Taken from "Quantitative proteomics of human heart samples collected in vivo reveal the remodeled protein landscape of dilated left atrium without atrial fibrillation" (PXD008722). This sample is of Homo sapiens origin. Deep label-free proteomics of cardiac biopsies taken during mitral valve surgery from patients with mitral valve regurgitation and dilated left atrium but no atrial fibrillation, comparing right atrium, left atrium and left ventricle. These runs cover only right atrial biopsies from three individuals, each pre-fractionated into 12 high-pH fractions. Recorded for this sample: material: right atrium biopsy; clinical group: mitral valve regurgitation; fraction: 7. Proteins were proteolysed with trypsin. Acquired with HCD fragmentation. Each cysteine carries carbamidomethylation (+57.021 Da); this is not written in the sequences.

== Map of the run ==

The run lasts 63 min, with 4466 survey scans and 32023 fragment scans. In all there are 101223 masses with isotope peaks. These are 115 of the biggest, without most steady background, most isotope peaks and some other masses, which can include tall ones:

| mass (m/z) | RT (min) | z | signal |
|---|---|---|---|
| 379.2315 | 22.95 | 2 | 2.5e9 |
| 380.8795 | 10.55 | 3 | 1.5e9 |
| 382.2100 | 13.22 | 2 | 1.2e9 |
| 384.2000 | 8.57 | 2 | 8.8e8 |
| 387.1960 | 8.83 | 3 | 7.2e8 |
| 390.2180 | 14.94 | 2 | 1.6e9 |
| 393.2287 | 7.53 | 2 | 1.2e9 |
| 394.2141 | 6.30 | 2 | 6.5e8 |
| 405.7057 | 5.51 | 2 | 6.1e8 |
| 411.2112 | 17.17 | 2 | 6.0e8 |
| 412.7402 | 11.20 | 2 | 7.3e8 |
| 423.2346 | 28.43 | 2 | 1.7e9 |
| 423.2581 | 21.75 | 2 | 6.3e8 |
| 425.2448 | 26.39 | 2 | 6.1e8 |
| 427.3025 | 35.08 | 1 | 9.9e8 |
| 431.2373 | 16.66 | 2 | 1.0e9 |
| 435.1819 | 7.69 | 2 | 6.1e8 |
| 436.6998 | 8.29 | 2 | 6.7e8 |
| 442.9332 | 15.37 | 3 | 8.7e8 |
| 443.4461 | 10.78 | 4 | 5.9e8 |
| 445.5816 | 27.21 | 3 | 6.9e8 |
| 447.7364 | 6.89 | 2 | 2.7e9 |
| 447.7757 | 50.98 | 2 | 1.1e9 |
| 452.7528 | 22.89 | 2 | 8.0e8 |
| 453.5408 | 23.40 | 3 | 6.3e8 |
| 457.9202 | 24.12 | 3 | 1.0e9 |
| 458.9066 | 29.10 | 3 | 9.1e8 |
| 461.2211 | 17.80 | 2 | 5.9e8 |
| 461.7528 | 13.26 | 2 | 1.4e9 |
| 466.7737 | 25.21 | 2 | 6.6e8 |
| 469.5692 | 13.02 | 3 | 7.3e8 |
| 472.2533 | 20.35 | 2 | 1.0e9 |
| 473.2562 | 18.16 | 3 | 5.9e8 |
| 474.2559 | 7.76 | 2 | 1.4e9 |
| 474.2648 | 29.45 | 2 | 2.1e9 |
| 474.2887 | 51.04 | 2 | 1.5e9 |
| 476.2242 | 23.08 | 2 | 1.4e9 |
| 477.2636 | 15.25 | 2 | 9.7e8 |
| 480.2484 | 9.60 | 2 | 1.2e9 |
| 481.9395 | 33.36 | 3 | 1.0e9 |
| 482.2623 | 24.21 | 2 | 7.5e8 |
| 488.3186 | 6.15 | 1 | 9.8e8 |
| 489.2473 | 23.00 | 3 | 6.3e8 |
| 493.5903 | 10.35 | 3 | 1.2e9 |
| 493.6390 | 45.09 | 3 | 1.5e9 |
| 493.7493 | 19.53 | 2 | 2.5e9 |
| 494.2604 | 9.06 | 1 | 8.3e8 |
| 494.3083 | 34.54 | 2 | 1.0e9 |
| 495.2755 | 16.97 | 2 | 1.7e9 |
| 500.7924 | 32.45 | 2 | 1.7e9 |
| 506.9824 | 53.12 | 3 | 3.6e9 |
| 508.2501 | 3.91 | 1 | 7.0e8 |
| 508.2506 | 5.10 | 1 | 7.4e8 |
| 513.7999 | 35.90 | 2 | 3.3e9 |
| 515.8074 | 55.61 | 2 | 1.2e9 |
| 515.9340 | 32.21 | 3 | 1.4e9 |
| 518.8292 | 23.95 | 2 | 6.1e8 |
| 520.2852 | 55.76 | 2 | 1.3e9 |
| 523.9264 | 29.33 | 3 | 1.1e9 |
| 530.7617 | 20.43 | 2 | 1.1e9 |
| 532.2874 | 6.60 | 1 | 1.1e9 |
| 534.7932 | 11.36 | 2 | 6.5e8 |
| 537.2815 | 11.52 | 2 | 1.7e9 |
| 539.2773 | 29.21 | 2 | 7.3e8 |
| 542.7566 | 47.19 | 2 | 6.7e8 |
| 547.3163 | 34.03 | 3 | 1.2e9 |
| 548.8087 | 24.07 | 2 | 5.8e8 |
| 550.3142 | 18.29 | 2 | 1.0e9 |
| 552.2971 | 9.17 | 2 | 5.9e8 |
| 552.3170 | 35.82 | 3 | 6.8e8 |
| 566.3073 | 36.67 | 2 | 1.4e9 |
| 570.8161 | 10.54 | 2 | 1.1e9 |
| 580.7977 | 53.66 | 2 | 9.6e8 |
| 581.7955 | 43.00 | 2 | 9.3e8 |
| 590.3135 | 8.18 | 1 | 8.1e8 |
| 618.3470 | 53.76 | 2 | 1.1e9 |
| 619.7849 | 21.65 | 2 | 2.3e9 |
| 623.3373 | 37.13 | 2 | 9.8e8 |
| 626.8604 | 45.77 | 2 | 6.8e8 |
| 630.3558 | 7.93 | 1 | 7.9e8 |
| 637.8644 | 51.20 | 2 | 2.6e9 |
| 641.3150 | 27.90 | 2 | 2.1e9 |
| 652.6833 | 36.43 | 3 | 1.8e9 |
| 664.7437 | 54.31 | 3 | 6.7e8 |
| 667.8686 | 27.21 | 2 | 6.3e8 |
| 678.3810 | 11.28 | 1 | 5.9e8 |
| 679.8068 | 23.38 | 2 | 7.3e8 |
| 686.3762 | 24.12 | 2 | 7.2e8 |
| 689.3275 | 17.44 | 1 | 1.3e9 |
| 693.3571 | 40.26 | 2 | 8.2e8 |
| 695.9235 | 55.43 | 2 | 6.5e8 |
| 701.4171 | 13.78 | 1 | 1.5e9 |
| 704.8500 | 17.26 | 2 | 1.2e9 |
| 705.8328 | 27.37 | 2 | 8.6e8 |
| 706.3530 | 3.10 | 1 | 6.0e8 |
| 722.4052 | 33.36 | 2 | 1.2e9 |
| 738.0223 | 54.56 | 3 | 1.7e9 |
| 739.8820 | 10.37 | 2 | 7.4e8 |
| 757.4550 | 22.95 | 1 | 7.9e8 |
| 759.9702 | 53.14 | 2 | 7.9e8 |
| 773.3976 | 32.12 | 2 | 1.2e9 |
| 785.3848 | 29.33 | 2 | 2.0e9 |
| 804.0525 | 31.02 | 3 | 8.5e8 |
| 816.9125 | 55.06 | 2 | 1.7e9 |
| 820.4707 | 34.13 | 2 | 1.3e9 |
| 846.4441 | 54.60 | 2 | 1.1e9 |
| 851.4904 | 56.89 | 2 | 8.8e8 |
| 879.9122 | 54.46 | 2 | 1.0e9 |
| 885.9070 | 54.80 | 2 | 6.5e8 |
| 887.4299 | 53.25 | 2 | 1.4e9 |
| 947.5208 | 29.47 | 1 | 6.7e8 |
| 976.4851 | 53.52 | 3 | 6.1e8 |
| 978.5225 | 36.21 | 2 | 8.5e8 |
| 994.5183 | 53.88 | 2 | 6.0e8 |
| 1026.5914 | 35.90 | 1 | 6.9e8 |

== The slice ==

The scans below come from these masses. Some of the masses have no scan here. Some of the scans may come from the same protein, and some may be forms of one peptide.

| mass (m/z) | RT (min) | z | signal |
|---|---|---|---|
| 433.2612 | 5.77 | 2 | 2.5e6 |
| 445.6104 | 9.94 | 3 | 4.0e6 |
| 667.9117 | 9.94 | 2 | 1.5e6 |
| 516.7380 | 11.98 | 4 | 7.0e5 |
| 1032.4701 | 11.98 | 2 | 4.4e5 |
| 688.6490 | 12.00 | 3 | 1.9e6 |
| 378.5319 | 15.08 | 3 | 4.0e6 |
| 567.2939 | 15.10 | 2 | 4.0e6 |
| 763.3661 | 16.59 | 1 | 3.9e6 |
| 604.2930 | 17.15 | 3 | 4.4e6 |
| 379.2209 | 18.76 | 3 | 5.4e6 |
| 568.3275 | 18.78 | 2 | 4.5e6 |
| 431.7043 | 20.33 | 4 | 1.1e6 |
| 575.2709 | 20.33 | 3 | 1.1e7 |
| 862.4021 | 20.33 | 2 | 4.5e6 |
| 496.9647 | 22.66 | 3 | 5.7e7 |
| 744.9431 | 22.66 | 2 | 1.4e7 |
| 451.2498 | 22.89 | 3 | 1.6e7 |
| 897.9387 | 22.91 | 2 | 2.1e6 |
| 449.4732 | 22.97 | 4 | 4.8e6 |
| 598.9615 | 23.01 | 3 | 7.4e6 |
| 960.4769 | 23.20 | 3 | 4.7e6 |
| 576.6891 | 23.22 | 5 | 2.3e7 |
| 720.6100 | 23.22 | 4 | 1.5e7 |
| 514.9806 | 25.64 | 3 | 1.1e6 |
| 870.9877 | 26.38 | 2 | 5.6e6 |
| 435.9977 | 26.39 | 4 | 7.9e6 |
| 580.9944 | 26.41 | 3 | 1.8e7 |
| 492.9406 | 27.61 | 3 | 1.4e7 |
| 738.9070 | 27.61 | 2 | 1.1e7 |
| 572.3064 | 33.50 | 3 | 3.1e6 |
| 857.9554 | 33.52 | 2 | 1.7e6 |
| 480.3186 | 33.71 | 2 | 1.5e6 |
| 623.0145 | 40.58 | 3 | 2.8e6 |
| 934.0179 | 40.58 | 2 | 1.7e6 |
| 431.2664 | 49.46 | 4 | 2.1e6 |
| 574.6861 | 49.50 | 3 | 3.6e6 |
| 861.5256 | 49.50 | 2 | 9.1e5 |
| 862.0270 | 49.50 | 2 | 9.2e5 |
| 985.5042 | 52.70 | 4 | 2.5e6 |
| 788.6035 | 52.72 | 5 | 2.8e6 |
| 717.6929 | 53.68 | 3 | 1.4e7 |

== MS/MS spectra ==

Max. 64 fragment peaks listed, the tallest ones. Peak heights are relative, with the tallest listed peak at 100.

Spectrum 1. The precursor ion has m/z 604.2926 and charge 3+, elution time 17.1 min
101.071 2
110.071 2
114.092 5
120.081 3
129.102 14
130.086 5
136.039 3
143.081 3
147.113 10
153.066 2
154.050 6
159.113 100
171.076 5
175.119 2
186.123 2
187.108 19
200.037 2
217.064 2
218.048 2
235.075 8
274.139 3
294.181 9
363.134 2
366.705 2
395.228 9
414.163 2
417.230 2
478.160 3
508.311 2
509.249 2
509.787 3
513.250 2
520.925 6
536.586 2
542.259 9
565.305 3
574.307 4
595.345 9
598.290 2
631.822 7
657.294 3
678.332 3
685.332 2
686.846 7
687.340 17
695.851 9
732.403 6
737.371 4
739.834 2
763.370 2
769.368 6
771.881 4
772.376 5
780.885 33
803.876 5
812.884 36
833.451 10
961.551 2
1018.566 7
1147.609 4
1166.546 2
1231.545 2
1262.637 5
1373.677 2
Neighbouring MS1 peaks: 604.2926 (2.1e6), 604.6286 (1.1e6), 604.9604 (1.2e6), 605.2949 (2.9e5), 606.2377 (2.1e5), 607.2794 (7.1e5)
Fragment ions: 147.11 y1 +K, 294.18 y2 +F, 395.23 y3 +T, 508.31 y4 +I, 595.35 y5 +S, 732.40 y6 +H, 366.71 y6(2+), 833.45 y7 +T, 417.23 y7(2+), 961.55 y8 +K, 1018.57 y9 +G, 509.79 y9(2+), 1147.61 y10 +E, 574.31 y10(2+), 1262.64 y11 +D, 631.82 y11(2+), 695.85 y12(2+) +Q, 769.37 y13(2+) +M[Oxidation], 513.25 y13(3+), 812.88 y14(2+) +S, 542.26 y14(3+), 187.11 b2 +SV, 274.14 b3 +S, 129.10 y1-18, 130.09 y1-17, 565.31 y10-18(2+), 1373.68 y12-17, 686.85 y12-18(2+), 687.34 y12-17(2+), 737.37 y13-64(2+), 780.89 y14-64(2+), 803.88 y14-18(2+), 159.11 a2, 598.29 p-18(3+), 186.12 int. GK, 217.06 int. SM[Oxidation]-18, 235.08 int. SM[Oxidation], 363.13 int. SM[Oxidation]Q, 478.16 int. SM[Oxidation]QD, 101.07 Q immonium, 110.07 H immonium, 120.08 F immonium
Sequence: SVSM[Oxidation]QDEGKTHSITFK
ID confidence: very strong, 99%

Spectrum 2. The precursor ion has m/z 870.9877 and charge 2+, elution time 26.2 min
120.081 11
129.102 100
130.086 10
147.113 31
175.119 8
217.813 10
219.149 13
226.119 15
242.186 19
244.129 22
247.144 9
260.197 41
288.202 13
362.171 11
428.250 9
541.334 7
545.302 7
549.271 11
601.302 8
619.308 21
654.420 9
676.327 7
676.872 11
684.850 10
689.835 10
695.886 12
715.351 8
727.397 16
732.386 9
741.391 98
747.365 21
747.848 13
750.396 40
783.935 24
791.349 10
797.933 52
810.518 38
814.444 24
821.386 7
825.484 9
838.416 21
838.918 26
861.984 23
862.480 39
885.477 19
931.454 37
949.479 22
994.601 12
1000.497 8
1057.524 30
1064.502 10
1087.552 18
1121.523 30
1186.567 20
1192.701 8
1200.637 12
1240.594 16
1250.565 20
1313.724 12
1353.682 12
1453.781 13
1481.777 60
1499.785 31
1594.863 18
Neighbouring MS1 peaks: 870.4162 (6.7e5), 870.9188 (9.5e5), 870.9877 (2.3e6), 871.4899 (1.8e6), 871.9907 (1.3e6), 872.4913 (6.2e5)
Fragment ions: 147.11 y1 +K, 260.20 y2 +I, 549.27 y4 +CE, 747.37 y6 +PT, 931.45 y8 +PS, 1087.55 y9 +R, 1200.64 y10 +L, 1313.72 y11 +L, 1499.79 y13 +GE, 750.40 y13(2+), 814.44 y14(2+) +K, 242.19 b2 +LK, 428.25 b4 +GE, 541.33 b5 +L, 654.42 b6 +L, 810.52 b7 +R, 994.60 b9 +PS, 1192.70 b11 +PT, 676.87 b12(2+) +C, 1481.78 b13 +E, 741.39 b13(2+), 1594.86 b14 +I, 797.93 b14(2+), 129.10 y1-18, 130.09 y1-17, 732.39 b13-18(2+), 1453.78 a13, 861.98 p-18(2+), 862.48 p-17(2+)
Sequence: LKGELLRPSPTCEIK
ID confidence: very strong, 99%

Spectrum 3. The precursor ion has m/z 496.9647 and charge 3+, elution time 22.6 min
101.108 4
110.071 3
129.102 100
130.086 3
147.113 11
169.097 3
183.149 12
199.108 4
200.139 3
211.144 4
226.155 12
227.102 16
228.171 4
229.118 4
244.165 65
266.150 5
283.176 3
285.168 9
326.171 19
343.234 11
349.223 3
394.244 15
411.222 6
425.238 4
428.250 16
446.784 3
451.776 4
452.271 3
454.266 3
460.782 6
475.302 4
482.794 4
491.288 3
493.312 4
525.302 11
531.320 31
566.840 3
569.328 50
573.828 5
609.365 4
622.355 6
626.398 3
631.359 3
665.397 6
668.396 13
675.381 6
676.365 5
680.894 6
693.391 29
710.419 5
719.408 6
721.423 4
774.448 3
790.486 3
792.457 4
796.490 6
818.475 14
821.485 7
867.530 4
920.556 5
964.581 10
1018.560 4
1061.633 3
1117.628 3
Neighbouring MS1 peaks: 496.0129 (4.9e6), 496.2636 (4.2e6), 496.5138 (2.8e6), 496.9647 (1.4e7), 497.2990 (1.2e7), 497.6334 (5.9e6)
Fragment ions: 147.11 y1 +K, 244.17 y2 +P, 343.23 y3 +V, 569.33 y5 +PE, 285.17 y5(2+), 668.40 y6 +V, 796.49 y7 +K, 867.53 y8 +A, 964.58 y9 +P, 482.79 y9(2+), 1061.63 y10 +P, 531.32 y10(2+), 566.84 y11(2+) +A, 631.36 y12(2+) +E, 680.89 y13(2+) +V, 228.17 b2 +KV, 428.25 b4 +EA, 525.30 b5 +P, 622.36 b6 +P, 693.39 b7 +A, 821.49 b8 +K, 920.56 b9 +V, 460.78 b9(2+), 573.83 b11(2+) +PE, 129.10 y1-18, 130.09 y1-17, 226.16 y2-18, 454.27 y4-18, 211.14 b2-17, 411.22 b4-17, 675.38 b7-18, 676.37 b7-17, 451.78 b9-18(2+), 452.27 b9-17(2+), 101.11 a1, 665.40 a7, 491.29 p-17(3+), 169.10 int. AP, 199.11 int. PE-28, 200.14 int. AK, 227.10 int. PE, 229.12 int. VE, 266.15 int. APP, 326.17 int. VPE, 394.24 int. PPAK, 425.24 int. VPEV, 493.31 int. PPAKV
Sequence: KVEAPPAKVPEVPK
ID confidence: very strong, 99%

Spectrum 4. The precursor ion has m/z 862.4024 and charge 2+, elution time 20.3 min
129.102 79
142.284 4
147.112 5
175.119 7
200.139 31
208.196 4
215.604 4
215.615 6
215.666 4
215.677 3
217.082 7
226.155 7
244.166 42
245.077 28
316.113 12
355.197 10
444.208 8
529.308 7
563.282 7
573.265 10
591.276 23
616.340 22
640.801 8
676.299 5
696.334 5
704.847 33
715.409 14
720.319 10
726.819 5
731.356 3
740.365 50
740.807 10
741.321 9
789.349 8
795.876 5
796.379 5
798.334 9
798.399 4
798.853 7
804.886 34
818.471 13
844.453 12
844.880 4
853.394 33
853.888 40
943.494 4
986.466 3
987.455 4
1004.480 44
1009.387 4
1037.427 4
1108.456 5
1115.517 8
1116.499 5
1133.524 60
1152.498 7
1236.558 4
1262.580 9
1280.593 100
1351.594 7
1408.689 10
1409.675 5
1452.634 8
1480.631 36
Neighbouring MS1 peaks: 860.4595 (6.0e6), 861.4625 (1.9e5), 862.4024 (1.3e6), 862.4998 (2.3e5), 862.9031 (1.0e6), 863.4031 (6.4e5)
Fragment ions: 147.11 y1 +K, 244.17 y2 +P, 529.31 y4 +RE, 616.34 y5 +S, 715.41 y6 +V, 844.45 y7 +E, 1004.48 y8 +C, 1133.52 y9 +E, 1280.59 y10 +F, 640.80 y10(2+), 1408.69 y11 +K, 704.85 y11(2+), 740.37 y12(2+) +A, 804.89 y13(2+) +E, 245.08 b2 +DE, 316.11 b3 +A, 444.21 b4 +K, 591.28 b5 +F, 720.32 b6 +E, 1009.39 b8 +CE, 1108.46 b9 +V, 1351.59 b11 +SR, 676.30 b11(2+), 1480.63 b12 +E, 789.35 b13(2+) +P, 129.10 y1-18, 226.16 y2-18, 355.20 y3-18, 986.47 y8-18, 987.46 y8-17, 1115.52 y9-18, 1116.50 y9-17, 1262.58 y10-18, 696.33 y11-17(2+), 731.36 y12-18(2+), 795.88 y13-18(2+), 796.38 y13-17(2+), 573.27 b5-18, 217.08 a2, 563.28 a5, 1452.63 a12, 853.39 p-18(2+), 853.89 p-17(2+), 200.14 int. AK
Sequence: DEAKFECEVSREPK
ID confidence: very strong, 99%

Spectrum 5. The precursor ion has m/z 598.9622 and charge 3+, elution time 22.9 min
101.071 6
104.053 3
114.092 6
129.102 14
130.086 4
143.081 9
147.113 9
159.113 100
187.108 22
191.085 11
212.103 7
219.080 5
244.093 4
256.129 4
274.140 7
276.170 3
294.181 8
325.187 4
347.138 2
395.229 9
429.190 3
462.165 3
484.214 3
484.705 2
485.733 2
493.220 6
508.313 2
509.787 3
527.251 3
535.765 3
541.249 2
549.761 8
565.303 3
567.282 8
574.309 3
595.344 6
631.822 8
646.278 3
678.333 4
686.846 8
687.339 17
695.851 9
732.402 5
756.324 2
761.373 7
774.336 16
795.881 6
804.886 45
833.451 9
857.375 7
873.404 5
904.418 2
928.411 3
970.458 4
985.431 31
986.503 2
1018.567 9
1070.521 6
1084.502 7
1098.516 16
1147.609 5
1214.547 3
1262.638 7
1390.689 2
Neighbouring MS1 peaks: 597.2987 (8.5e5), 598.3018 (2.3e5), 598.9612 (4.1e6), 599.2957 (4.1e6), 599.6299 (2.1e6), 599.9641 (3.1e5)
Against scan 1, the neutral mass is about 15.99 Da lighter. Shared peaks include scan 1's y7, y9, y9(2+), y10, y10(2+), y11, y11(2+) and y12(2+). Moved by the same mass, divided by the ion's charge: that scan's y13(2+) to 761.37, y14(2+) to 804.89.
Fragment ions: 147.11 y1 +K, 294.18 y2 +F, 395.23 y3 +T, 508.31 y4 +I, 595.34 y5 +S, 732.40 y6 +H, 833.45 y7 +T, 1018.57 y9 +GK, 509.79 y9(2+), 1147.61 y10 +E, 574.31 y10(2+), 1262.64 y11 +D, 631.82 y11(2+), 1390.69 y12 +Q, 695.85 y12(2+), 761.37 y13(2+) +M, 804.89 y14(2+) +S, 187.11 b2 +SV, 274.14 b3 +S, 129.10 y1-18, 130.09 y1-17, 276.17 y2-18, 565.30 y10-18(2+), 686.85 y12-18(2+), 687.34 y12-17(2+), 795.88 y14-18(2+), 256.13 b3-18, 159.11 a2, 191.09 int. SM-28, 219.08 int. SM, 244.09 int. QD, 347.14 int. SMQ, 462.17 int. SMQD, 101.07 Q immonium, 104.05 M immonium
Sequence: SVSMQDEGKTHSITFK
ID confidence: very strong, 99%

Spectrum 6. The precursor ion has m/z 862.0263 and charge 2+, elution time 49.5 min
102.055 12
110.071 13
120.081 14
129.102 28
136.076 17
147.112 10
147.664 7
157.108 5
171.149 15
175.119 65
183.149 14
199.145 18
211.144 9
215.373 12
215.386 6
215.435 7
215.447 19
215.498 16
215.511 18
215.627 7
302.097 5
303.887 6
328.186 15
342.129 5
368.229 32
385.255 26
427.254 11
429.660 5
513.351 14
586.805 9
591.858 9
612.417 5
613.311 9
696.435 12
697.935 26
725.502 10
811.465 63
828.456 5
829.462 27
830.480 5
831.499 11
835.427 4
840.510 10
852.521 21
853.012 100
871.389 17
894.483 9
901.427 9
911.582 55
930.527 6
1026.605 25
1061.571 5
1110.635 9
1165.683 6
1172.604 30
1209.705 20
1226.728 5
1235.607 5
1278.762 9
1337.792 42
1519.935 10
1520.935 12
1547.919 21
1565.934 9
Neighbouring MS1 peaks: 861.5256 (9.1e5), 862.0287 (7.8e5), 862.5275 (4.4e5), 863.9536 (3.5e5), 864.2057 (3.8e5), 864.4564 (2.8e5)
Fragment ions: 175.12 y1 +R, 385.26 y3 +PI, 513.35 y4 +K, 612.42 y5 +V, 725.50 y6 +L, 911.58 y7 +W, 1026.61 y8 +D, 591.86 y9(2+) +R, 697.94 y11(2+) +VI, 199.15 b2 +VV, 328.19 b3 +E, 427.25 b4 +V, 696.44 b6 +IR, 811.47 b7 +D, 1110.64 b9 +WL, 1209.71 b10 +V, 1337.79 b11 +K, 1547.92 b13 +PI, 157.11 y1-18, 368.23 y3-17, 1165.68 y9-17, 1278.76 y10-17, 171.15 a2, 1519.94 a13, 852.52 p-18(2+), 853.01 p-17(2+), 183.15 int. PI-28, 211.14 int. PI, 102.06 E immonium, 1520.94 a13 isotope
Sequence: VVEVIRDWLVKPIR with an M+1 precursor
ID confidence: very strong, 99%

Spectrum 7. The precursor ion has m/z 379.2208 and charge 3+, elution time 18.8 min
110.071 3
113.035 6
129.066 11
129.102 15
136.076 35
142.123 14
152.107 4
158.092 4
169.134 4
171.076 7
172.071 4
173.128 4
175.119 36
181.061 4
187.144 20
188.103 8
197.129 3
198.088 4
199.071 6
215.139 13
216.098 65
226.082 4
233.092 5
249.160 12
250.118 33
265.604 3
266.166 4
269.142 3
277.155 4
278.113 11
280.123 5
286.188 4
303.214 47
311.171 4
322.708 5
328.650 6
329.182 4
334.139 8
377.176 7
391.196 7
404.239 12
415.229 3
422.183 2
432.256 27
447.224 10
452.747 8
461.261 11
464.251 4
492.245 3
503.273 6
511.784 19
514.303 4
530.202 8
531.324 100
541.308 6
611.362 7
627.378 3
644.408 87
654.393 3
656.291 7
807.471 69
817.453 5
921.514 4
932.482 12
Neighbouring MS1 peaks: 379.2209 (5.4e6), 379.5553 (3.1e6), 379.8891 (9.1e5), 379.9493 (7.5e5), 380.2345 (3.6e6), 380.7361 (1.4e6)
Fragment ions: 175.12 y1 +R, 303.21 y2 +K, 432.26 y3 +E, 531.32 y4 +V, 266.17 y4(2+), 644.41 y5 +I, 322.71 y5(2+), 807.47 y6 +Y, 404.24 y6(2+), 921.51 y7 +N, 461.26 y7(2+), 511.78 y8(2+) +T, 215.14 b2 +IT, 329.18 b3 +N, 492.25 b4 +Y, 158.09 y1-17, 286.19 y2-17, 415.23 y3-17, 514.30 y4-17, 627.38 y5-17, 452.75 y7-17(2+), 503.27 y8-17(2+), 197.13 b2-18, 311.17 b3-18, 187.14 a2, 464.25 a4, 188.10 int. TN-28, 198.09 int. TN-18, 216.10 int. TN, 249.16 int. YI-28, 250.12 int. NY-28, 277.16 int. YI, 278.11 int. NY, 391.20 int. NYI, 136.08 Y immonium
Sequence: ITNYIVEKR
ID confidence: very strong, 99%

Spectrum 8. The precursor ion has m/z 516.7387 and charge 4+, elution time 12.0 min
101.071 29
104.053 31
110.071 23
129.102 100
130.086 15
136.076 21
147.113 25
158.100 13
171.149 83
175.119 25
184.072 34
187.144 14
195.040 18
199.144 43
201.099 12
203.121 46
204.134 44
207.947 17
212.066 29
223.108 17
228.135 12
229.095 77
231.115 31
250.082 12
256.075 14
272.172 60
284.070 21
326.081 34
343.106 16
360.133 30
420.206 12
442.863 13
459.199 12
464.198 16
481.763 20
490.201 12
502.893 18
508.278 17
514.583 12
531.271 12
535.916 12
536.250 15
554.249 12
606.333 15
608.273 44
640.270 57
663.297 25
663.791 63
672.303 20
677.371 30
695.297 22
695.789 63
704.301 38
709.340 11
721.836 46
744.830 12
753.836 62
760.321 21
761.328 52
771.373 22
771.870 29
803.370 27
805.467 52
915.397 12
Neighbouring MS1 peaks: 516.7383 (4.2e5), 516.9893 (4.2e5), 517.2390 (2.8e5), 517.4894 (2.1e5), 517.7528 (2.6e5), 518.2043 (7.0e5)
Fragment ions: 147.11 y1 +K, 204.13 y2 +G, 420.21 y4 +SE, 490.20 y8(2+), 554.25 y9(2+) +K, 640.27 y11(2+) +GD, 704.30 y12(2+) +Q, 753.84 y13(2+) +V, 502.89 y13(3+), 803.37 y14(2+) +V, 535.92 y14(3+), 229.10 b2 +NN, 360.13 b3 +M, 459.20 b4 +V, 129.10 y1-18, 130.09 y1-17, 915.40 y8-64, 608.27 y11-64(2+), 672.30 y12-64(2+), 695.30 y12-18(2+), 695.79 y12-17(2+), 721.84 y13-64(2+), 744.83 y13-18(2+), 771.37 y14-64(2+), 212.07 b2-17, 343.11 b3-17, 201.10 a2, 101.07 Q immonium, 104.05 M immonium, 110.07 H immonium, 536.25 y14(3+) isotope, 771.87 y14-64(2+) isotope
Sequence: NNMVVVQGDKHQM[Oxidation]M[Oxidation]SEGK
ID confidence: very strong, 99%

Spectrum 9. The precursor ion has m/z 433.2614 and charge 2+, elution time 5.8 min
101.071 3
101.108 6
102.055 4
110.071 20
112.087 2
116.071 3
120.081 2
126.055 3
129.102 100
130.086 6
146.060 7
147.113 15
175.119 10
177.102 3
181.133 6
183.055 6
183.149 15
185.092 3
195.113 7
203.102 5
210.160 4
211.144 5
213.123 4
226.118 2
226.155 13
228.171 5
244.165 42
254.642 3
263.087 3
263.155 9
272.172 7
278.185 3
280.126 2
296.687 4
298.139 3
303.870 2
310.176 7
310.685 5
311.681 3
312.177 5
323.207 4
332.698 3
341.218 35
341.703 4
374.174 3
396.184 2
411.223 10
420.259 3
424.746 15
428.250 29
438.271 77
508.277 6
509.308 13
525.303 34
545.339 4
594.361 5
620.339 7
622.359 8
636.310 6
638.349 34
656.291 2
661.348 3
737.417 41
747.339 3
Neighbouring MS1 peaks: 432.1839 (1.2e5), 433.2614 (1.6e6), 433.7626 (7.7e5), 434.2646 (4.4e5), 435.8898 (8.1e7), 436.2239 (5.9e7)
Fragment ions: 147.11 y1 +K, 244.17 y2 +P, 341.22 y3 +P, 438.27 y4 +P, 509.31 y5 +A, 638.35 y6 +E, 737.42 y7 +V, 228.17 b2 +KV, 428.25 b4 +EA, 525.30 b5 +P, 263.16 b5(2+), 622.36 b6 +P, 311.68 b6(2+), 129.10 y1-18, 130.09 y1-17, 226.16 y2-18, 323.21 y3-18, 420.26 y4-18, 620.34 y6-18, 210.16 b2-18, 211.14 b2-17, 411.22 b4-17, 508.28 b5-17, 254.64 b5-17(2+), 101.11 a1, 594.36 a6, 424.75 p-17(2+), 195.11 int. PP, 280.13 int. EAP-18, 298.14 int. EAP, 102.06 E immonium
Sequence: KVEAPPPK
ID confidence: very strong, 99%

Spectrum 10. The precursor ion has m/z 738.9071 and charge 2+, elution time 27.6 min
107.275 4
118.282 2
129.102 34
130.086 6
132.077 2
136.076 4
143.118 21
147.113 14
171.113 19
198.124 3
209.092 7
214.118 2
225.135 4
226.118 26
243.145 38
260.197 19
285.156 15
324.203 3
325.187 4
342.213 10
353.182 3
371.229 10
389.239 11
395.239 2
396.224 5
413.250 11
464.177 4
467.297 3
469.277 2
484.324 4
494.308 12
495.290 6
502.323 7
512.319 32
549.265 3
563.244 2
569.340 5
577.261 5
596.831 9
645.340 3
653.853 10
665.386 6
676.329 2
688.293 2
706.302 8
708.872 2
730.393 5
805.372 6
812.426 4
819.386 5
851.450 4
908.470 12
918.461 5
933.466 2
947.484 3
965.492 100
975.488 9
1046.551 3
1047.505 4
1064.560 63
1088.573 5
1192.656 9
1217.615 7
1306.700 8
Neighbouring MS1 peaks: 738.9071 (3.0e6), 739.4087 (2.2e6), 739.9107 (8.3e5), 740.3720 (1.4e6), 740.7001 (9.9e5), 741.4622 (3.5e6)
Fragment ions: 147.11 y1 +K, 260.20 y2 +L, 389.24 y3 +E, 502.32 y4 +I, 665.39 y5 +Y, 851.45 y7 +GE, 908.47 y8 +G, 965.49 y9 +G, 1064.56 y10 +V, 1192.66 y11 +K, 596.83 y11(2+), 1306.70 y12 +N, 653.85 y12(2+), 171.11 b2 +AV, 285.16 b3 +N, 413.25 b4 +K, 512.32 b5 +V, 569.34 b6 +G, 812.43 b9 +GGE, 975.49 b10 +Y, 1088.57 b11 +I, 1217.62 b12 +E, 129.10 y1-18, 130.09 y1-17, 371.23 y3-18, 947.48 y9-18, 1046.55 y10-18, 645.34 y12-17(2+), 395.24 b4-18, 396.22 b4-17, 494.31 b5-18, 495.29 b5-17, 143.12 a2, 484.32 a5, 730.39 p-17(2+), 214.12 int. VN, 243.15 int. NK, 342.21 int. VNK, 136.08 Y immonium
Sequence: AVNKVGGGEYIELK
ID confidence: very strong, 99%

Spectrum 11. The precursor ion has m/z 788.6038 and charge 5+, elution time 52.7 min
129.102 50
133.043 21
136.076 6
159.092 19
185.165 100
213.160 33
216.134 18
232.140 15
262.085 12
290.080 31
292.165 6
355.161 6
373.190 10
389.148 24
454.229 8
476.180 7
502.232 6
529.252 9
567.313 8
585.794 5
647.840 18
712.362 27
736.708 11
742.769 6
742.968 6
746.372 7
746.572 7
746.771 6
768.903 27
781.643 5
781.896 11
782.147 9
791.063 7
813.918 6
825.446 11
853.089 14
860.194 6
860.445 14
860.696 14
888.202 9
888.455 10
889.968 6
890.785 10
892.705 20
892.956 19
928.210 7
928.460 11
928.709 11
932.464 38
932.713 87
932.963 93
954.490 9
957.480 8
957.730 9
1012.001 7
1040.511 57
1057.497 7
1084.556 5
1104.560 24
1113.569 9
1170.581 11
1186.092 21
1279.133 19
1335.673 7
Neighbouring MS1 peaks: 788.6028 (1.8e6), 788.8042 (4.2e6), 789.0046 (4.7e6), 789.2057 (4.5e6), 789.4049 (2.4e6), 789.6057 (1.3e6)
Fragment ions: 232.14 y2 +GR, 647.84 y11(2+), 712.36 y12(2+) +E, 768.90 y13(2+) +I, 825.45 y14(2+) +I, 889.97 y15(2+) +E, 954.49 y16(2+) +E, 1012.00 y17(2+) +D, 1040.51 y18(2+) +G, 1104.56 y19(2+) +K, 736.71 y19(3+), 1186.09 y20(2+) +Y, 791.06 y20(3+), 1279.13 y21(2+) +W, 853.09 y21(3+), 1335.67 y22(2+) +I, 890.79 y22(3+), 1113.57 y29(3+), 213.16 b2 +LV, 373.19 b3 +C, 502.23 b4 +E, 1170.58 b11, 585.79 b11(2+), 185.17 a2, 216.13 int. SK, 262.09 int. CE-28, 290.08 int. CE, 292.17 int. YK, 355.16 int. PGAE, 389.15 int. VCE, 454.23 int. PGAEV, 476.18 int. CEVS, 567.31 int. PGAEVI, 133.04 C(cam) immonium, 136.08 Y immonium, 159.09 W immonium
Sequence: LVCEVSKPGAEVIWYKGDEEIIETGRYEILTEGR
ID confidence: very strong, 99%

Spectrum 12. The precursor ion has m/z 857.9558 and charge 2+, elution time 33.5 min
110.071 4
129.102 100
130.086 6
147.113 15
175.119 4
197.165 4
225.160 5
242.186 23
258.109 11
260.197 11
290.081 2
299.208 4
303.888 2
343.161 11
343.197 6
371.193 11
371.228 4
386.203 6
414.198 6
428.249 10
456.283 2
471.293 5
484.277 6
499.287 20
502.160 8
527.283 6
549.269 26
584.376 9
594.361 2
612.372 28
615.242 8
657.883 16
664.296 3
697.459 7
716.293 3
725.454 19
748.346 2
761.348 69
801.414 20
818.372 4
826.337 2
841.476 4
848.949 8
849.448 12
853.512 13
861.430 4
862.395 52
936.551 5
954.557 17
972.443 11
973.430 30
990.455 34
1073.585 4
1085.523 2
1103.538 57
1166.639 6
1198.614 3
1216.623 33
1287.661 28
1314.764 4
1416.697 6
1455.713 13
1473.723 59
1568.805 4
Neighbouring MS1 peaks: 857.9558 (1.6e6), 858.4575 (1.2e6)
Fragment ions: 147.11 y1 +K, 260.20 y2 +I, 549.27 y4 +CE, 664.30 y5 +D, 761.35 y6 +P, 862.40 y7 +T, 990.46 y8 +Q, 1103.54 y9 +L, 1216.62 y10 +L, 1287.66 y11 +A, 1416.70 y12 +E, 1473.72 y13 +G, 801.41 y14(2+) +K, 242.19 b2 +LK, 299.21 b3 +G, 428.25 b4 +E, 499.29 b5 +A, 612.37 b6 +L, 725.45 b7 +L, 853.51 b8 +Q, 954.56 b9 +T, 1166.64 b11 +PD, 1455.71 b13 +CE, 1568.81 b14 +I, 129.10 y1-18, 130.09 y1-17, 371.23 y3-18, 972.44 y8-18, 973.43 y8-17, 1085.52 y9-18, 1198.61 y10-18, 225.16 b2-17, 594.36 b6-18, 936.55 b9-18, 471.29 a5, 584.38 a6, 697.46 a7, 848.95 p-18(2+), 849.45 p-17(2+), 258.11 int. GEA, 290.08 int. CE, 343.20 int. LQT, 371.19 int. GEAL, 386.20 int. KGEA, 456.28 int. LLQT, 502.16 int. PDCE, 615.24 int. PDCEI
Sequence: LKGEALLQTPDCEIK
ID confidence: very strong, 99%

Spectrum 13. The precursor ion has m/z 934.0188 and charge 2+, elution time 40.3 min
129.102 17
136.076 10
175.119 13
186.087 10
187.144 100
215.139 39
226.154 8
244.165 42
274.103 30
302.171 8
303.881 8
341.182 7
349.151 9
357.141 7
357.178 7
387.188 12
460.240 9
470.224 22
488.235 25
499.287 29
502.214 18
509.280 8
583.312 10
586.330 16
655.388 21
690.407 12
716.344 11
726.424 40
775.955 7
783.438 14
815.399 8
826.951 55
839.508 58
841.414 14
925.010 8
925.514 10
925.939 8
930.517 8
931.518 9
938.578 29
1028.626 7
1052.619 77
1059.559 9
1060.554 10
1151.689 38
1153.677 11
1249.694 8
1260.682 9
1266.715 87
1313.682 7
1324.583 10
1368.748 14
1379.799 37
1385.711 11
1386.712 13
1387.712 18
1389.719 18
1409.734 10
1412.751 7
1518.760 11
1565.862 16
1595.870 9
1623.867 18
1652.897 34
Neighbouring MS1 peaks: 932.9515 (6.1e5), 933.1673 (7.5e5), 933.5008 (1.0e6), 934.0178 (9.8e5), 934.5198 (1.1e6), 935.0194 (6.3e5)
Fragment ions: 244.17 y2 +PK, 499.29 y5 +PSA, 655.39 y6 +R, 726.42 y7 +A, 839.51 y8 +I, 938.58 y9 +V, 1052.62 y10 +N, 1151.69 y11 +V, 1266.72 y12 +D, 1379.80 y13 +I, 690.41 y13(2+), 1565.86 y15 +GE, 783.44 y15(2+), 1652.90 y16 +S, 826.95 y16(2+), 215.14 b2 +TI, 302.17 b3 +S, 488.24 b5 +GE, 716.34 b7 +ID, 1368.75 b13, 1623.87 b16 +PSA, 129.10 y1-18, 226.15 y2-18, 1249.69 y12-17, 341.18 b4-18, 470.22 b5-18, 583.31 b6-18, 187.14 a2, 460.24 a5, 1595.87 a16, 925.01 p-18(2+), 274.10 int. SGE, 387.19 int. ISGE, 925.51 p-18(2+) isotope
Sequence: TISGEIDVNVIARPSAPK
ID confidence: very strong, 99%

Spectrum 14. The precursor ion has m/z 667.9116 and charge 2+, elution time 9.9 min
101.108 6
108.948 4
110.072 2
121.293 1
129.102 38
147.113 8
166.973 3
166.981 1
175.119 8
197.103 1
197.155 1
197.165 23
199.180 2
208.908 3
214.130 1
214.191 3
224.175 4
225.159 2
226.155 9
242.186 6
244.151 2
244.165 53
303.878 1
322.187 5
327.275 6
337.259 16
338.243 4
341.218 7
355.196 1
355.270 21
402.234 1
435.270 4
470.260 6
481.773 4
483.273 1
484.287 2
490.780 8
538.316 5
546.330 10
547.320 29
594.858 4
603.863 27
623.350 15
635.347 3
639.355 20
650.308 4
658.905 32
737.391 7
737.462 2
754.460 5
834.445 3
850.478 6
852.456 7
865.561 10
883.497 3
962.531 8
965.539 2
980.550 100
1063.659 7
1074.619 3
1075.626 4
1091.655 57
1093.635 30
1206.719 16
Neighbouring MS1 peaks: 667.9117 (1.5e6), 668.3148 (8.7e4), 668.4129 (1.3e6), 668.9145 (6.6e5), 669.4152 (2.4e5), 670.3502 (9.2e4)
Fragment ions: 147.11 y1 +K, 244.17 y2 +P, 470.26 y4 +PE, 754.46 y6 +RK, 883.50 y7 +E, 980.55 y8 +P, 490.78 y8(2+), 1093.64 y9 +L, 547.32 y9(2+), 1206.72 y10 +L, 603.86 y10(2+), 242.19 b2 +KL, 355.27 b3 +L, 737.46 b6 +PER, 865.56 b7 +K, 1091.66 b9 +PE, 546.33 b9(2+), 594.86 b10(2+) +P, 129.10 y1-18, 226.16 y2-18, 355.20 y3-18, 962.53 y8-18, 481.77 y8-18(2+), 1075.63 y9-18, 538.32 y9-18(2+), 224.18 b2-18, 225.16 b2-17, 337.26 b3-18, 338.24 b3-17, 1074.62 b9-17, 101.11 a1, 214.19 a2, 327.28 a3, 1063.66 a9, 658.91 p-18(2+), 737.39 int. PERKPE
Sequence: KLLPERKPEPK
ID confidence: very strong, 99%

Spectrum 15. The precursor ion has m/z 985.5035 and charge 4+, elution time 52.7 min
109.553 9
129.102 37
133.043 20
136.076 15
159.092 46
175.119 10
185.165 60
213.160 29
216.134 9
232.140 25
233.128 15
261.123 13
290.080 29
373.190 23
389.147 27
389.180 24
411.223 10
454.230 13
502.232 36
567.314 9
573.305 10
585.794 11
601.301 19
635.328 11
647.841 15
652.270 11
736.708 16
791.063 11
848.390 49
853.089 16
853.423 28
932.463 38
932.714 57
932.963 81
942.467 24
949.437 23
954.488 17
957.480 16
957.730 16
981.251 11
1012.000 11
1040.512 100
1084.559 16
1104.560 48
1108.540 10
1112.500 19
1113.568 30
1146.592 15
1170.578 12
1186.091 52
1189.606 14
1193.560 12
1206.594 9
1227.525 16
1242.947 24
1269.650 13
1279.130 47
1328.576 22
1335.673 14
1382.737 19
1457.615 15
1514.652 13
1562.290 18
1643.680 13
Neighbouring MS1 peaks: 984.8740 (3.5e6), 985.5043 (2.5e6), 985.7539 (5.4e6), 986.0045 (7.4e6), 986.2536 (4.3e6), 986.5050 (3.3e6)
Same neutral mass as scan 11, at another charge and at about the same time. Shared peaks include scan 11's y19(2+), y19(3+), y20(2+), y20(3+), y21(2+), y21(3+), y22(2+) and y29(3+).
Fragment ions: 175.12 y1 +R, 232.14 y2 +G, 647.84 y11(2+), 954.49 y16(2+), 1012.00 y17(2+) +D, 1040.51 y18(2+) +G, 1104.56 y19(2+) +K, 736.71 y19(3+), 1186.09 y20(2+) +Y, 791.06 y20(3+), 1279.13 y21(2+) +W, 853.09 y21(3+), 1335.67 y22(2+) +I, 1562.29 y27(2+), 1084.56 y28(3+) +K, 1113.57 y29(3+) +S, 1146.59 y30(3+) +V, 1189.61 y31(3+) +E, 1242.95 y32(3+) +C, 932.46 y32(4+), 213.16 b2 +LV, 373.19 b3 +C, 502.23 b4 +E, 601.30 b5 +V, 1170.58 b11, 585.79 b11(2+), 1269.65 b12 +V, 635.33 b12(2+), 1382.74 b13 +I, 185.17 a2, 573.31 a5, 981.25 p-17(4+), 216.13 int. SK, 290.08 int. CE, 389.15 int. VCE, 454.23 int. PGAEV, 567.31 int. PGAEVI, 133.04 C(cam) immonium, 136.08 Y immonium, 159.09 W immonium, 853.42 y21(3+) isotope, 932.71 y32(4+) isotope, 932.96 y32(4+) 2nd isotope
Sequence: LVCEVSKPGAEVIWYKGDEEIIETGRYEILTEGR
ID confidence: very strong, 99%

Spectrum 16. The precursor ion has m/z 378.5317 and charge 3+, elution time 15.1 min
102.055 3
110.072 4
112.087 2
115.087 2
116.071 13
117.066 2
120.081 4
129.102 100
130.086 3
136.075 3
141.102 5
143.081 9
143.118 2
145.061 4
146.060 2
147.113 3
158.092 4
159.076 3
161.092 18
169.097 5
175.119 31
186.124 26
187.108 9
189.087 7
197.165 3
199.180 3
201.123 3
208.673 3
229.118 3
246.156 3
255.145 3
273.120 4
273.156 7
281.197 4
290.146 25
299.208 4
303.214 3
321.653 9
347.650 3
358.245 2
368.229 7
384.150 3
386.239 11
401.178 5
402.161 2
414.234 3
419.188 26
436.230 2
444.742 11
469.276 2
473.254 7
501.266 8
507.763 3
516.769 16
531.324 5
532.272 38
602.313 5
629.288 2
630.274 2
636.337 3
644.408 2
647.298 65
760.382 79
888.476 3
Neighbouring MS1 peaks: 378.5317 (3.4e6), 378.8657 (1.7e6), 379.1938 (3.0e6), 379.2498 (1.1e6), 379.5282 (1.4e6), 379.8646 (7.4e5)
Fragment ions: 175.12 y1 +R, 290.15 y2 +D, 419.19 y3 +E, 532.27 y4 +I, 647.30 y5 +D, 760.38 y6 +L, 888.48 y7 +K, 444.74 y7(2+), 473.25 y8(2+) +G, 516.77 y9(2+) +S, 189.09 b2 +TS, 602.31 b6, 158.09 y1-17, 273.12 y2-17, 401.18 y3-18, 402.16 y3-17, 629.29 y5-18, 630.27 y5-17, 436.23 y7-17(2+), 507.76 y9-18(2+), 469.28 b5-18, 161.09 a2, 117.07 int. SG-28, 145.06 int. SG, 186.12 int. GK, 201.12 int. LD-28, 229.12 int. LD, 255.15 int. SGK-18, 273.16 int. SGK, 299.21 int. GKL, 386.24 int. SGKL, 414.23 int. GKLD, 102.06 E immonium, 112.09 R-17 immonium
Sequence: TSGKLDIEDR
ID confidence: very strong, 99%

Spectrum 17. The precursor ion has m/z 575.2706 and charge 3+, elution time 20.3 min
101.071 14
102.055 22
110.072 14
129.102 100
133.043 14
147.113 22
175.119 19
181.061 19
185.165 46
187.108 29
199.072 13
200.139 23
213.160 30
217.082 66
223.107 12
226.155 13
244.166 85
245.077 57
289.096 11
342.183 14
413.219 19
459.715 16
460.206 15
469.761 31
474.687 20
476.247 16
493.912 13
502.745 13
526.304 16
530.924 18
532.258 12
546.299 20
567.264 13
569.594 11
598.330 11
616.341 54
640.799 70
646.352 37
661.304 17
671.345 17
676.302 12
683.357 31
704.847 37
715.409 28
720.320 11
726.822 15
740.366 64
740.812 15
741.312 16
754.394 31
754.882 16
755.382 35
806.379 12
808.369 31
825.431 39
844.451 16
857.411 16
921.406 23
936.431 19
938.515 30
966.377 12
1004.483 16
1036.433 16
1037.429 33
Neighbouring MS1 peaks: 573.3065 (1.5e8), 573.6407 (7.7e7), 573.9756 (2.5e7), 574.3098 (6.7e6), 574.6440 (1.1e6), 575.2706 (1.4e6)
Same neutral mass as scan 4, at another charge and at about the same time. Recurring here: scan 4's y2, y5, y6, y7, y8, y10(2+), y11(2+) and y12(2+).
Fragment ions: 147.11 y1 +K, 244.17 y2 +P, 187.11 y3(2+) +E, 616.34 y5 +SR, 715.41 y6 +V, 844.45 y7 +E, 1004.48 y8 +C, 502.75 y8(2+), 567.26 y9(2+) +E, 640.80 y10(2+) +F, 704.85 y11(2+) +K, 740.37 y12(2+) +A, 493.91 y12(3+), 245.08 b2 +DE, 720.32 b6, 676.30 b11(2+), 129.10 y1-18, 226.16 y2-18, 598.33 y5-18, 217.08 a2, 569.59 p-17(3+), 476.25 int. EAKF, 102.06 E immonium, 133.04 C(cam) immonium
Sequence: DEAKFECEVSREPK
ID confidence: very strong, 99%

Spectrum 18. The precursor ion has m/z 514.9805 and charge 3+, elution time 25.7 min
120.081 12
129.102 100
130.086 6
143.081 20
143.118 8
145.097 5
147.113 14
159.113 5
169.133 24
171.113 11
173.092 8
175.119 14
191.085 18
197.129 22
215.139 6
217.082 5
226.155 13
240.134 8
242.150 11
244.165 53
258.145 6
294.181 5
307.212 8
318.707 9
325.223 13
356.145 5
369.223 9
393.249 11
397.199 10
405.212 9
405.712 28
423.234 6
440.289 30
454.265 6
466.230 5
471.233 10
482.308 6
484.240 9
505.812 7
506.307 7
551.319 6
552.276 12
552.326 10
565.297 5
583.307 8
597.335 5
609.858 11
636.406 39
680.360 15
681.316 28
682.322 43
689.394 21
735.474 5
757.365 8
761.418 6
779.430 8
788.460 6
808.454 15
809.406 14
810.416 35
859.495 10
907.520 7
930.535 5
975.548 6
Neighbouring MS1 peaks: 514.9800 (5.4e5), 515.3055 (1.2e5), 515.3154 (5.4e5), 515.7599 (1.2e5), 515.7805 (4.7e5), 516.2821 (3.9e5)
Fragment ions: 147.11 y1 +K, 244.17 y2 +P, 440.29 y4 +PV, 636.41 y6 +PV, 318.71 y6(2+), 735.47 y7 +V, 609.86 y11(2+), 226.16 b2 +KP, 325.22 b3 +V, 551.32 b5 +PE, 680.36 b6 +E, 808.45 b7 +K, 907.52 b8 +V, 454.27 b8(2+), 552.33 b10(2+) +PV, 129.10 y1-18, 130.09 y1-17, 307.21 b3-18, 294.18 int. PVP, 356.15 int. PEE, 393.25 int. VPVP, 484.24 int. PEEK, 583.31 int. PEEKV
Sequence: KPVPEEKVPVPVPK
ID confidence: very strong, 99%
Looks chimeric with: VAAVSTIVNR (2+, m/z 515.31): 171.11 b2, 175.12 y1, 242.15 b3, 689.39 y6, 788.46 y7, 859.50 y8, 930.54 y9

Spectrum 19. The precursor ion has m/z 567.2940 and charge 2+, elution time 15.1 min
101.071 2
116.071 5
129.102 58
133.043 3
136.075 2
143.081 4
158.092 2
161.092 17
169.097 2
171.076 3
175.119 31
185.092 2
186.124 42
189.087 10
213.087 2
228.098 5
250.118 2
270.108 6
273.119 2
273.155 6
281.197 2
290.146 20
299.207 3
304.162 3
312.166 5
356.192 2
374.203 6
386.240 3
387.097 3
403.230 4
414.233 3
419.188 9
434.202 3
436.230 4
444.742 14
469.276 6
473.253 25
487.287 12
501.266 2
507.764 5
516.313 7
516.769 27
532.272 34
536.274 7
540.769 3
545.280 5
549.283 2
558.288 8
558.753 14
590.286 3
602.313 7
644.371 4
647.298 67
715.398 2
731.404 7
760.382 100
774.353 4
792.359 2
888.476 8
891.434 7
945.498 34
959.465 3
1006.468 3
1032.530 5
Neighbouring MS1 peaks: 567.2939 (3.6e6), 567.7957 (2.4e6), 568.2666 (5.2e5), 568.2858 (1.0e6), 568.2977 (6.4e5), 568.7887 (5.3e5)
The same neutral mass as scan 16, at another charge and at about the same time. Shared peaks include scan 16's y3, y4, y5, y6, y7, y7(2+), y8(2+) and y9(2+).
Fragment ions: 175.12 y1 +R, 290.15 y2 +D, 419.19 y3 +E, 532.27 y4 +I, 647.30 y5 +D, 760.38 y6 +L, 888.48 y7 +K, 444.74 y7(2+), 945.50 y8 +G, 473.25 y8(2+), 1032.53 y9 +S, 516.77 y9(2+), 189.09 b2 +TS, 374.20 b4 +GK, 487.29 b5 +L, 602.31 b6 +D, 715.40 b7 +I, 959.47 b9 +ED, 158.09 y1-17, 273.12 y2-17, 436.23 y7-17(2+), 507.76 y9-18(2+), 171.08 b2-18, 228.10 b3-18, 356.19 b4-18, 469.28 b5-18, 161.09 a2, 558.29 p-18(2+), 186.12 int. GK, 273.16 int. SGK, 299.21 int. GKL, 386.24 int. SGKL, 414.23 int. GKLD
Sequence: TSGKLDIEDR
ID confidence: very strong, 99%

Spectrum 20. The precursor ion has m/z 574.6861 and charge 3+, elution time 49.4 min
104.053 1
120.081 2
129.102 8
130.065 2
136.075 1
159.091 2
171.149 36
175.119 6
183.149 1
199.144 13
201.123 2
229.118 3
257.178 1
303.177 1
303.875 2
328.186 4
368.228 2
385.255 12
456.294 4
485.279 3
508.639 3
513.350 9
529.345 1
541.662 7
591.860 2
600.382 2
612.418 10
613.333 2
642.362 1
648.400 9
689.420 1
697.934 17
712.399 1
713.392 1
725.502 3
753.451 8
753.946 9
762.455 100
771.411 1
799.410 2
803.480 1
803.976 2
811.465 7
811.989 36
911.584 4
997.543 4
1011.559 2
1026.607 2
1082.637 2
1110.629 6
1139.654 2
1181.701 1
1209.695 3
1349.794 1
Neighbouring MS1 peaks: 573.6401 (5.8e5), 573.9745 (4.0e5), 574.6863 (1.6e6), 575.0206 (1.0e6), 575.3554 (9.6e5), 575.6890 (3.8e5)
Fragment ions: 175.12 y1 +R, 385.26 y3 +PI, 513.35 y4 +K, 257.18 y4(2+), 612.42 y5 +V, 725.50 y6 +L, 911.58 y7 +W, 456.29 y7(2+), 1026.61 y8 +D, 591.86 y9(2+) +R, 648.40 y10(2+) +I, 697.93 y11(2+) +V, 762.46 y12(2+) +E, 508.64 y12(3+), 811.99 y13(2+) +V, 541.66 y13(3+), 199.14 b2 +VV, 328.19 b3 +E, 811.47 b7, 997.54 b8 +W, 1110.63 b9 +L, 1209.70 b10 +V, 368.23 y3-17, 689.42 y11-17(2+), 753.45 y12-18(2+), 753.95 y12-17(2+), 803.48 y13-17(2+), 171.15 a2, 1082.64 a9, 1181.70 a10, 201.12 int. VE-28, 229.12 int. VE, 159.09 W immonium, 803.98 y13-17(2+) isotope
Sequence: VVEVIRDWLVKPIR
ID confidence: very strong, 99%

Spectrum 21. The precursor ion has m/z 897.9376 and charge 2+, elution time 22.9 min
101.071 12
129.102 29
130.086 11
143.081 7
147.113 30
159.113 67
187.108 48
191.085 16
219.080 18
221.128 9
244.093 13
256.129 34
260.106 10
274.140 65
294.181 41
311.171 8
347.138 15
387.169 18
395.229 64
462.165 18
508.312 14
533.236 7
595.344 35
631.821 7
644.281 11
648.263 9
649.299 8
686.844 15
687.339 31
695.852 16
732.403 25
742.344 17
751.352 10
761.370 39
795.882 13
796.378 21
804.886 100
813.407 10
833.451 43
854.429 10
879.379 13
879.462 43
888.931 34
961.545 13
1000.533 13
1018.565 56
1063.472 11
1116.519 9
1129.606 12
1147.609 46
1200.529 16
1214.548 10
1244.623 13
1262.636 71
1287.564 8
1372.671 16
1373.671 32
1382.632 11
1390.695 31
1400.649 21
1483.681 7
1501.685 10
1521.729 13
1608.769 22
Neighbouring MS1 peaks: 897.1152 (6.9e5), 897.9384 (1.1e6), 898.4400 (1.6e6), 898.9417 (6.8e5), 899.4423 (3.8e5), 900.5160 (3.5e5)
The same neutral mass as scan 5, in a different charge state and at about the same time. Recurring here: that scan's y9, y10, y11, y11(2+), y12, y12(2+), y13(2+) and y14(2+).
Fragment ions: 147.11 y1 +K, 294.18 y2 +F, 395.23 y3 +T, 508.31 y4 +I, 595.34 y5 +S, 732.40 y6 +H, 833.45 y7 +T, 961.55 y8 +K, 1018.57 y9 +G, 1147.61 y10 +E, 1262.64 y11 +D, 631.82 y11(2+), 1390.70 y12 +Q, 695.85 y12(2+), 1521.73 y13 +M, 761.37 y13(2+), 1608.77 y14 +S, 804.89 y14(2+), 854.43 y15(2+) +V, 187.11 b2 +SV, 274.14 b3 +S, 533.24 b5 +MQ, 648.26 b6 +D, 1063.47 b10, 1200.53 b11 +H, 1287.56 b12 +S, 644.28 b12(2+), 1400.65 b13 +I, 1501.69 b14 +T, 751.35 b14(2+), 129.10 y1-18, 130.09 y1-17, 1129.61 y10-18, 1244.62 y11-18, 1373.67 y12-17, 686.84 y12-18(2+), 687.34 y12-17(2+), 795.88 y14-18(2+), 796.38 y14-17(2+), 256.13 b3-18, 387.17 b4-18, 1382.63 b13-18, 1483.68 b14-18, 742.34 b14-18(2+), 159.11 a2, 888.93 p-18(2+), 191.09 int. SM-28, 219.08 int. SM, 244.09 int. QD, 260.11 int. MQ, 347.14 int. SMQ, 462.17 int. SMQD, 101.07 Q immonium
Sequence: SVSMQDEGKTHSITFK
ID confidence: very strong, 99%

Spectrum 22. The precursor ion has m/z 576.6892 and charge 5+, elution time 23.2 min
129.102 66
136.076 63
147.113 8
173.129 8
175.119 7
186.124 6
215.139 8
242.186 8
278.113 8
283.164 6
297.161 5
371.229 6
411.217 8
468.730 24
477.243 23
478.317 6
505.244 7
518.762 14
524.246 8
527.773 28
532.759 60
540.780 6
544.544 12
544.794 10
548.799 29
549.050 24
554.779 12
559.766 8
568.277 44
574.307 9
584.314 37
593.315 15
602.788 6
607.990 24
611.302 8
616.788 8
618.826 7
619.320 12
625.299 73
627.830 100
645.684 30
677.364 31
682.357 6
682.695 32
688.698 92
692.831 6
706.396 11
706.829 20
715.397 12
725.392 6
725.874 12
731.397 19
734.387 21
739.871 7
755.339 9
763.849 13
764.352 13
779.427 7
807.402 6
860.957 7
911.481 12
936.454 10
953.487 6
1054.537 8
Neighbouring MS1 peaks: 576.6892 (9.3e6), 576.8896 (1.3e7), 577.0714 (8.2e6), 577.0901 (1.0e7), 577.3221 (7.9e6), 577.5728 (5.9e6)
Fragment ions: 147.11 y1 +K, 953.49 y8, 477.24 y8(2+), 1054.54 y9 +T, 527.77 y9(2+), 584.31 y10(2+) +L, 627.83 y11(2+) +S, 677.36 y12(2+) +V, 734.39 y13(2+) +N, 593.32 b5, 297.16 b5(2+), 706.40 b6 +L, 411.22 b7(2+) +D, 936.45 b8 +D, 468.73 b8(2+), 532.76 b9(2+) +Q, 568.28 b10(2+) +A, 625.30 b11(2+) +N, 706.83 b12(2+) +Y, 763.85 b13(2+) +N, 129.10 y1-18, 518.76 y9-18(2+), 618.83 y11-18(2+), 619.32 y11-17(2+), 725.87 y13-17(2+), 807.40 y14-17(2+), 524.25 b9-17(2+), 559.77 b10-17(2+), 616.79 b11-17(2+), 755.34 b13-17(2+), 215.14 int. LT, 278.11 int. NY, 136.08 Y immonium, 764.35 b13(2+) isotope
Sequence: IRDAHLDDQANYNVSLTNHRGENVK
ID confidence: very strong, 99%

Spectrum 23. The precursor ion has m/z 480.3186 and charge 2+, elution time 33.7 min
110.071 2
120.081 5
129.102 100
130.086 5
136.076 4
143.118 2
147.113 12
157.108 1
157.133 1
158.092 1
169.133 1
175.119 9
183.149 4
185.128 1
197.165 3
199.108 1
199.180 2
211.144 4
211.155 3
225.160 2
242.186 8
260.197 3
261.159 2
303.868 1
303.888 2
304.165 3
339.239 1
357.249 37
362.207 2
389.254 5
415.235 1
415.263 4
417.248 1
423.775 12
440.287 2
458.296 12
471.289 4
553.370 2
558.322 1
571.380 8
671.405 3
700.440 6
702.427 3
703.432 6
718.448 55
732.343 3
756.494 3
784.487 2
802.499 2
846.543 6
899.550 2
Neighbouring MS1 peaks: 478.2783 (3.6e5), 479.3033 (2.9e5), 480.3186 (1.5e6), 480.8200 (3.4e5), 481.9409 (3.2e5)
Fragment ions: 147.11 y1 +K, 260.20 y2 +L, 357.25 y3 +P, 458.30 y4 +T, 571.38 y5 +L, 718.45 y6 +F, 846.54 y7 +K, 423.78 y7(2+), 242.19 b2 +LK, 389.25 b3 +F, 700.44 b6 +LTP, 129.10 y1-18, 130.09 y1-17, 339.24 y3-18, 440.29 y4-18, 553.37 y5-18, 415.26 y7-17(2+), 225.16 b2-17, 183.15 int. PL-28, 199.11 int. TP, 211.14 int. PL, 261.16 int. FL, 362.21 int. FLT, 120.08 F immonium
Sequence: LKFLTPLK
ID confidence: weak, 50%
Lower-ranked matches: IKFLTPLK [weak, 50%]
The I/L forms fit the peaks equally well.

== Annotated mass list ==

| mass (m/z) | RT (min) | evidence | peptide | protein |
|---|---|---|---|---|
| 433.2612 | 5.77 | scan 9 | KVEAPPPK | TTN |
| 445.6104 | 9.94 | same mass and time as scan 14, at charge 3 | KLLPERKPEPK | TTN |
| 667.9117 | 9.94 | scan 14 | KLLPERKPEPK | TTN |
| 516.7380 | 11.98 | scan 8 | NNMVVVQGDKHQM[Oxidation]M[Oxidation]SEGK | TTN |
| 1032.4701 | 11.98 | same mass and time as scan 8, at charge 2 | NNMVVVQGDKHQM[Oxidation]M[Oxidation]SEGK | TTN |
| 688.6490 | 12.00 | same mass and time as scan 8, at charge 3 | NNMVVVQGDKHQM[Oxidation]M[Oxidation]SEGK | TTN |
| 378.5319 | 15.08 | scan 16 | TSGKLDIEDR | TTN |
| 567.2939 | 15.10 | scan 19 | TSGKLDIEDR | TTN |
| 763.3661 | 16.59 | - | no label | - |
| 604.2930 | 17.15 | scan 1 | SVSM[Oxidation]QDEGKTHSITFK | TTN |
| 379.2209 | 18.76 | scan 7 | ITNYIVEKR | TTN |
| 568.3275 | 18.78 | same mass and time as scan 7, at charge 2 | ITNYIVEKR | TTN |
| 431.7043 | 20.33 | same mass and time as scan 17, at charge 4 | DEAKFECEVSREPK | TTN |
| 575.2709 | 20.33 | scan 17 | DEAKFECEVSREPK | TTN |
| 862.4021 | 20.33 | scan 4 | DEAKFECEVSREPK | TTN |
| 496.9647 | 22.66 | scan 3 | KVEAPPAKVPEVPK | TTN |
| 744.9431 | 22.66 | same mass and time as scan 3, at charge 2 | KVEAPPAKVPEVPK | TTN |
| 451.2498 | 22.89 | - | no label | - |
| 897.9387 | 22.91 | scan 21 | SVSMQDEGKTHSITFK | TTN |
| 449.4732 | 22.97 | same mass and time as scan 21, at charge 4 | SVSMQDEGKTHSITFK | TTN |
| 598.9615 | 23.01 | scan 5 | SVSMQDEGKTHSITFK | TTN |
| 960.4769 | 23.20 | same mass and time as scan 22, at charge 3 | IRDAHLDDQANYNVSLTNHRGENVK | TTN |
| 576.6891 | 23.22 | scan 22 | IRDAHLDDQANYNVSLTNHRGENVK | TTN |
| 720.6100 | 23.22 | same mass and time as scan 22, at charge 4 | IRDAHLDDQANYNVSLTNHRGENVK | TTN |
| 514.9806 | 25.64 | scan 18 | KPVPEEKVPVPVPK | TTN |
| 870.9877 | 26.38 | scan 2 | LKGELLRPSPTCEIK | TTN |
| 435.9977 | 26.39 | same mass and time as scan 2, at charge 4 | LKGELLRPSPTCEIK | TTN |
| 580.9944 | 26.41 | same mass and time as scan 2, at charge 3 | LKGELLRPSPTCEIK | TTN |
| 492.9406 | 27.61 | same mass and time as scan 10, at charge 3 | AVNKVGGGEYIELK | TTN |
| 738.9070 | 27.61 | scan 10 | AVNKVGGGEYIELK | TTN |
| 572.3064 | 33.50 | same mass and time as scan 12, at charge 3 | LKGEALLQTPDCEIK | TTN |
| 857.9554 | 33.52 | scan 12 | LKGEALLQTPDCEIK | TTN |
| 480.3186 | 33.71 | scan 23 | LKFLTPLK (I or L uncertain) | TTN (or a close relative) |
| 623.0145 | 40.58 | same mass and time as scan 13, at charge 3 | TISGEIDVNVIARPSAPK | TTN |
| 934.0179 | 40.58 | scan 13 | TISGEIDVNVIARPSAPK | TTN |
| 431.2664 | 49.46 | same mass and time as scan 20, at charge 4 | VVEVIRDWLVKPIR | TTN |
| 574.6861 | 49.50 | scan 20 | VVEVIRDWLVKPIR | TTN |
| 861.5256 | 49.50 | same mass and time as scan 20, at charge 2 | VVEVIRDWLVKPIR | TTN |
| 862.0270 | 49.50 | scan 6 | VVEVIRDWLVKPIR with an M+1 precursor | TTN |
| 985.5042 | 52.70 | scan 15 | LVCEVSKPGAEVIWYKGDEEIIETGRYEILTEGR | TTN |
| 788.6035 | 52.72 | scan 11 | LVCEVSKPGAEVIWYKGDEEIIETGRYEILTEGR | TTN |
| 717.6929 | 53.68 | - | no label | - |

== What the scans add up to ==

- Scans 1, 2, 3, 4, 5, 6, 7, 8, 9, 10, 11, 12, 13, 14, 15, 16, 17, 18, 19, 20, 21, 22 and 23: 17 peptides of Titin (TTN, Q8WZ42). These scans cover residues 10937-10964, 11007-11014, 11861-11871, 12227-12240, 12358-12372, 12782-12795, 12856-12863, 12900-12915, 13023-13032, 13068-13082, 13409-13442, 13625-13649, 13874-13891, 14402-14419, 15042-15050 and 15482-15495 of its 34350 residues. 1 of the peptides could also come from a close relative.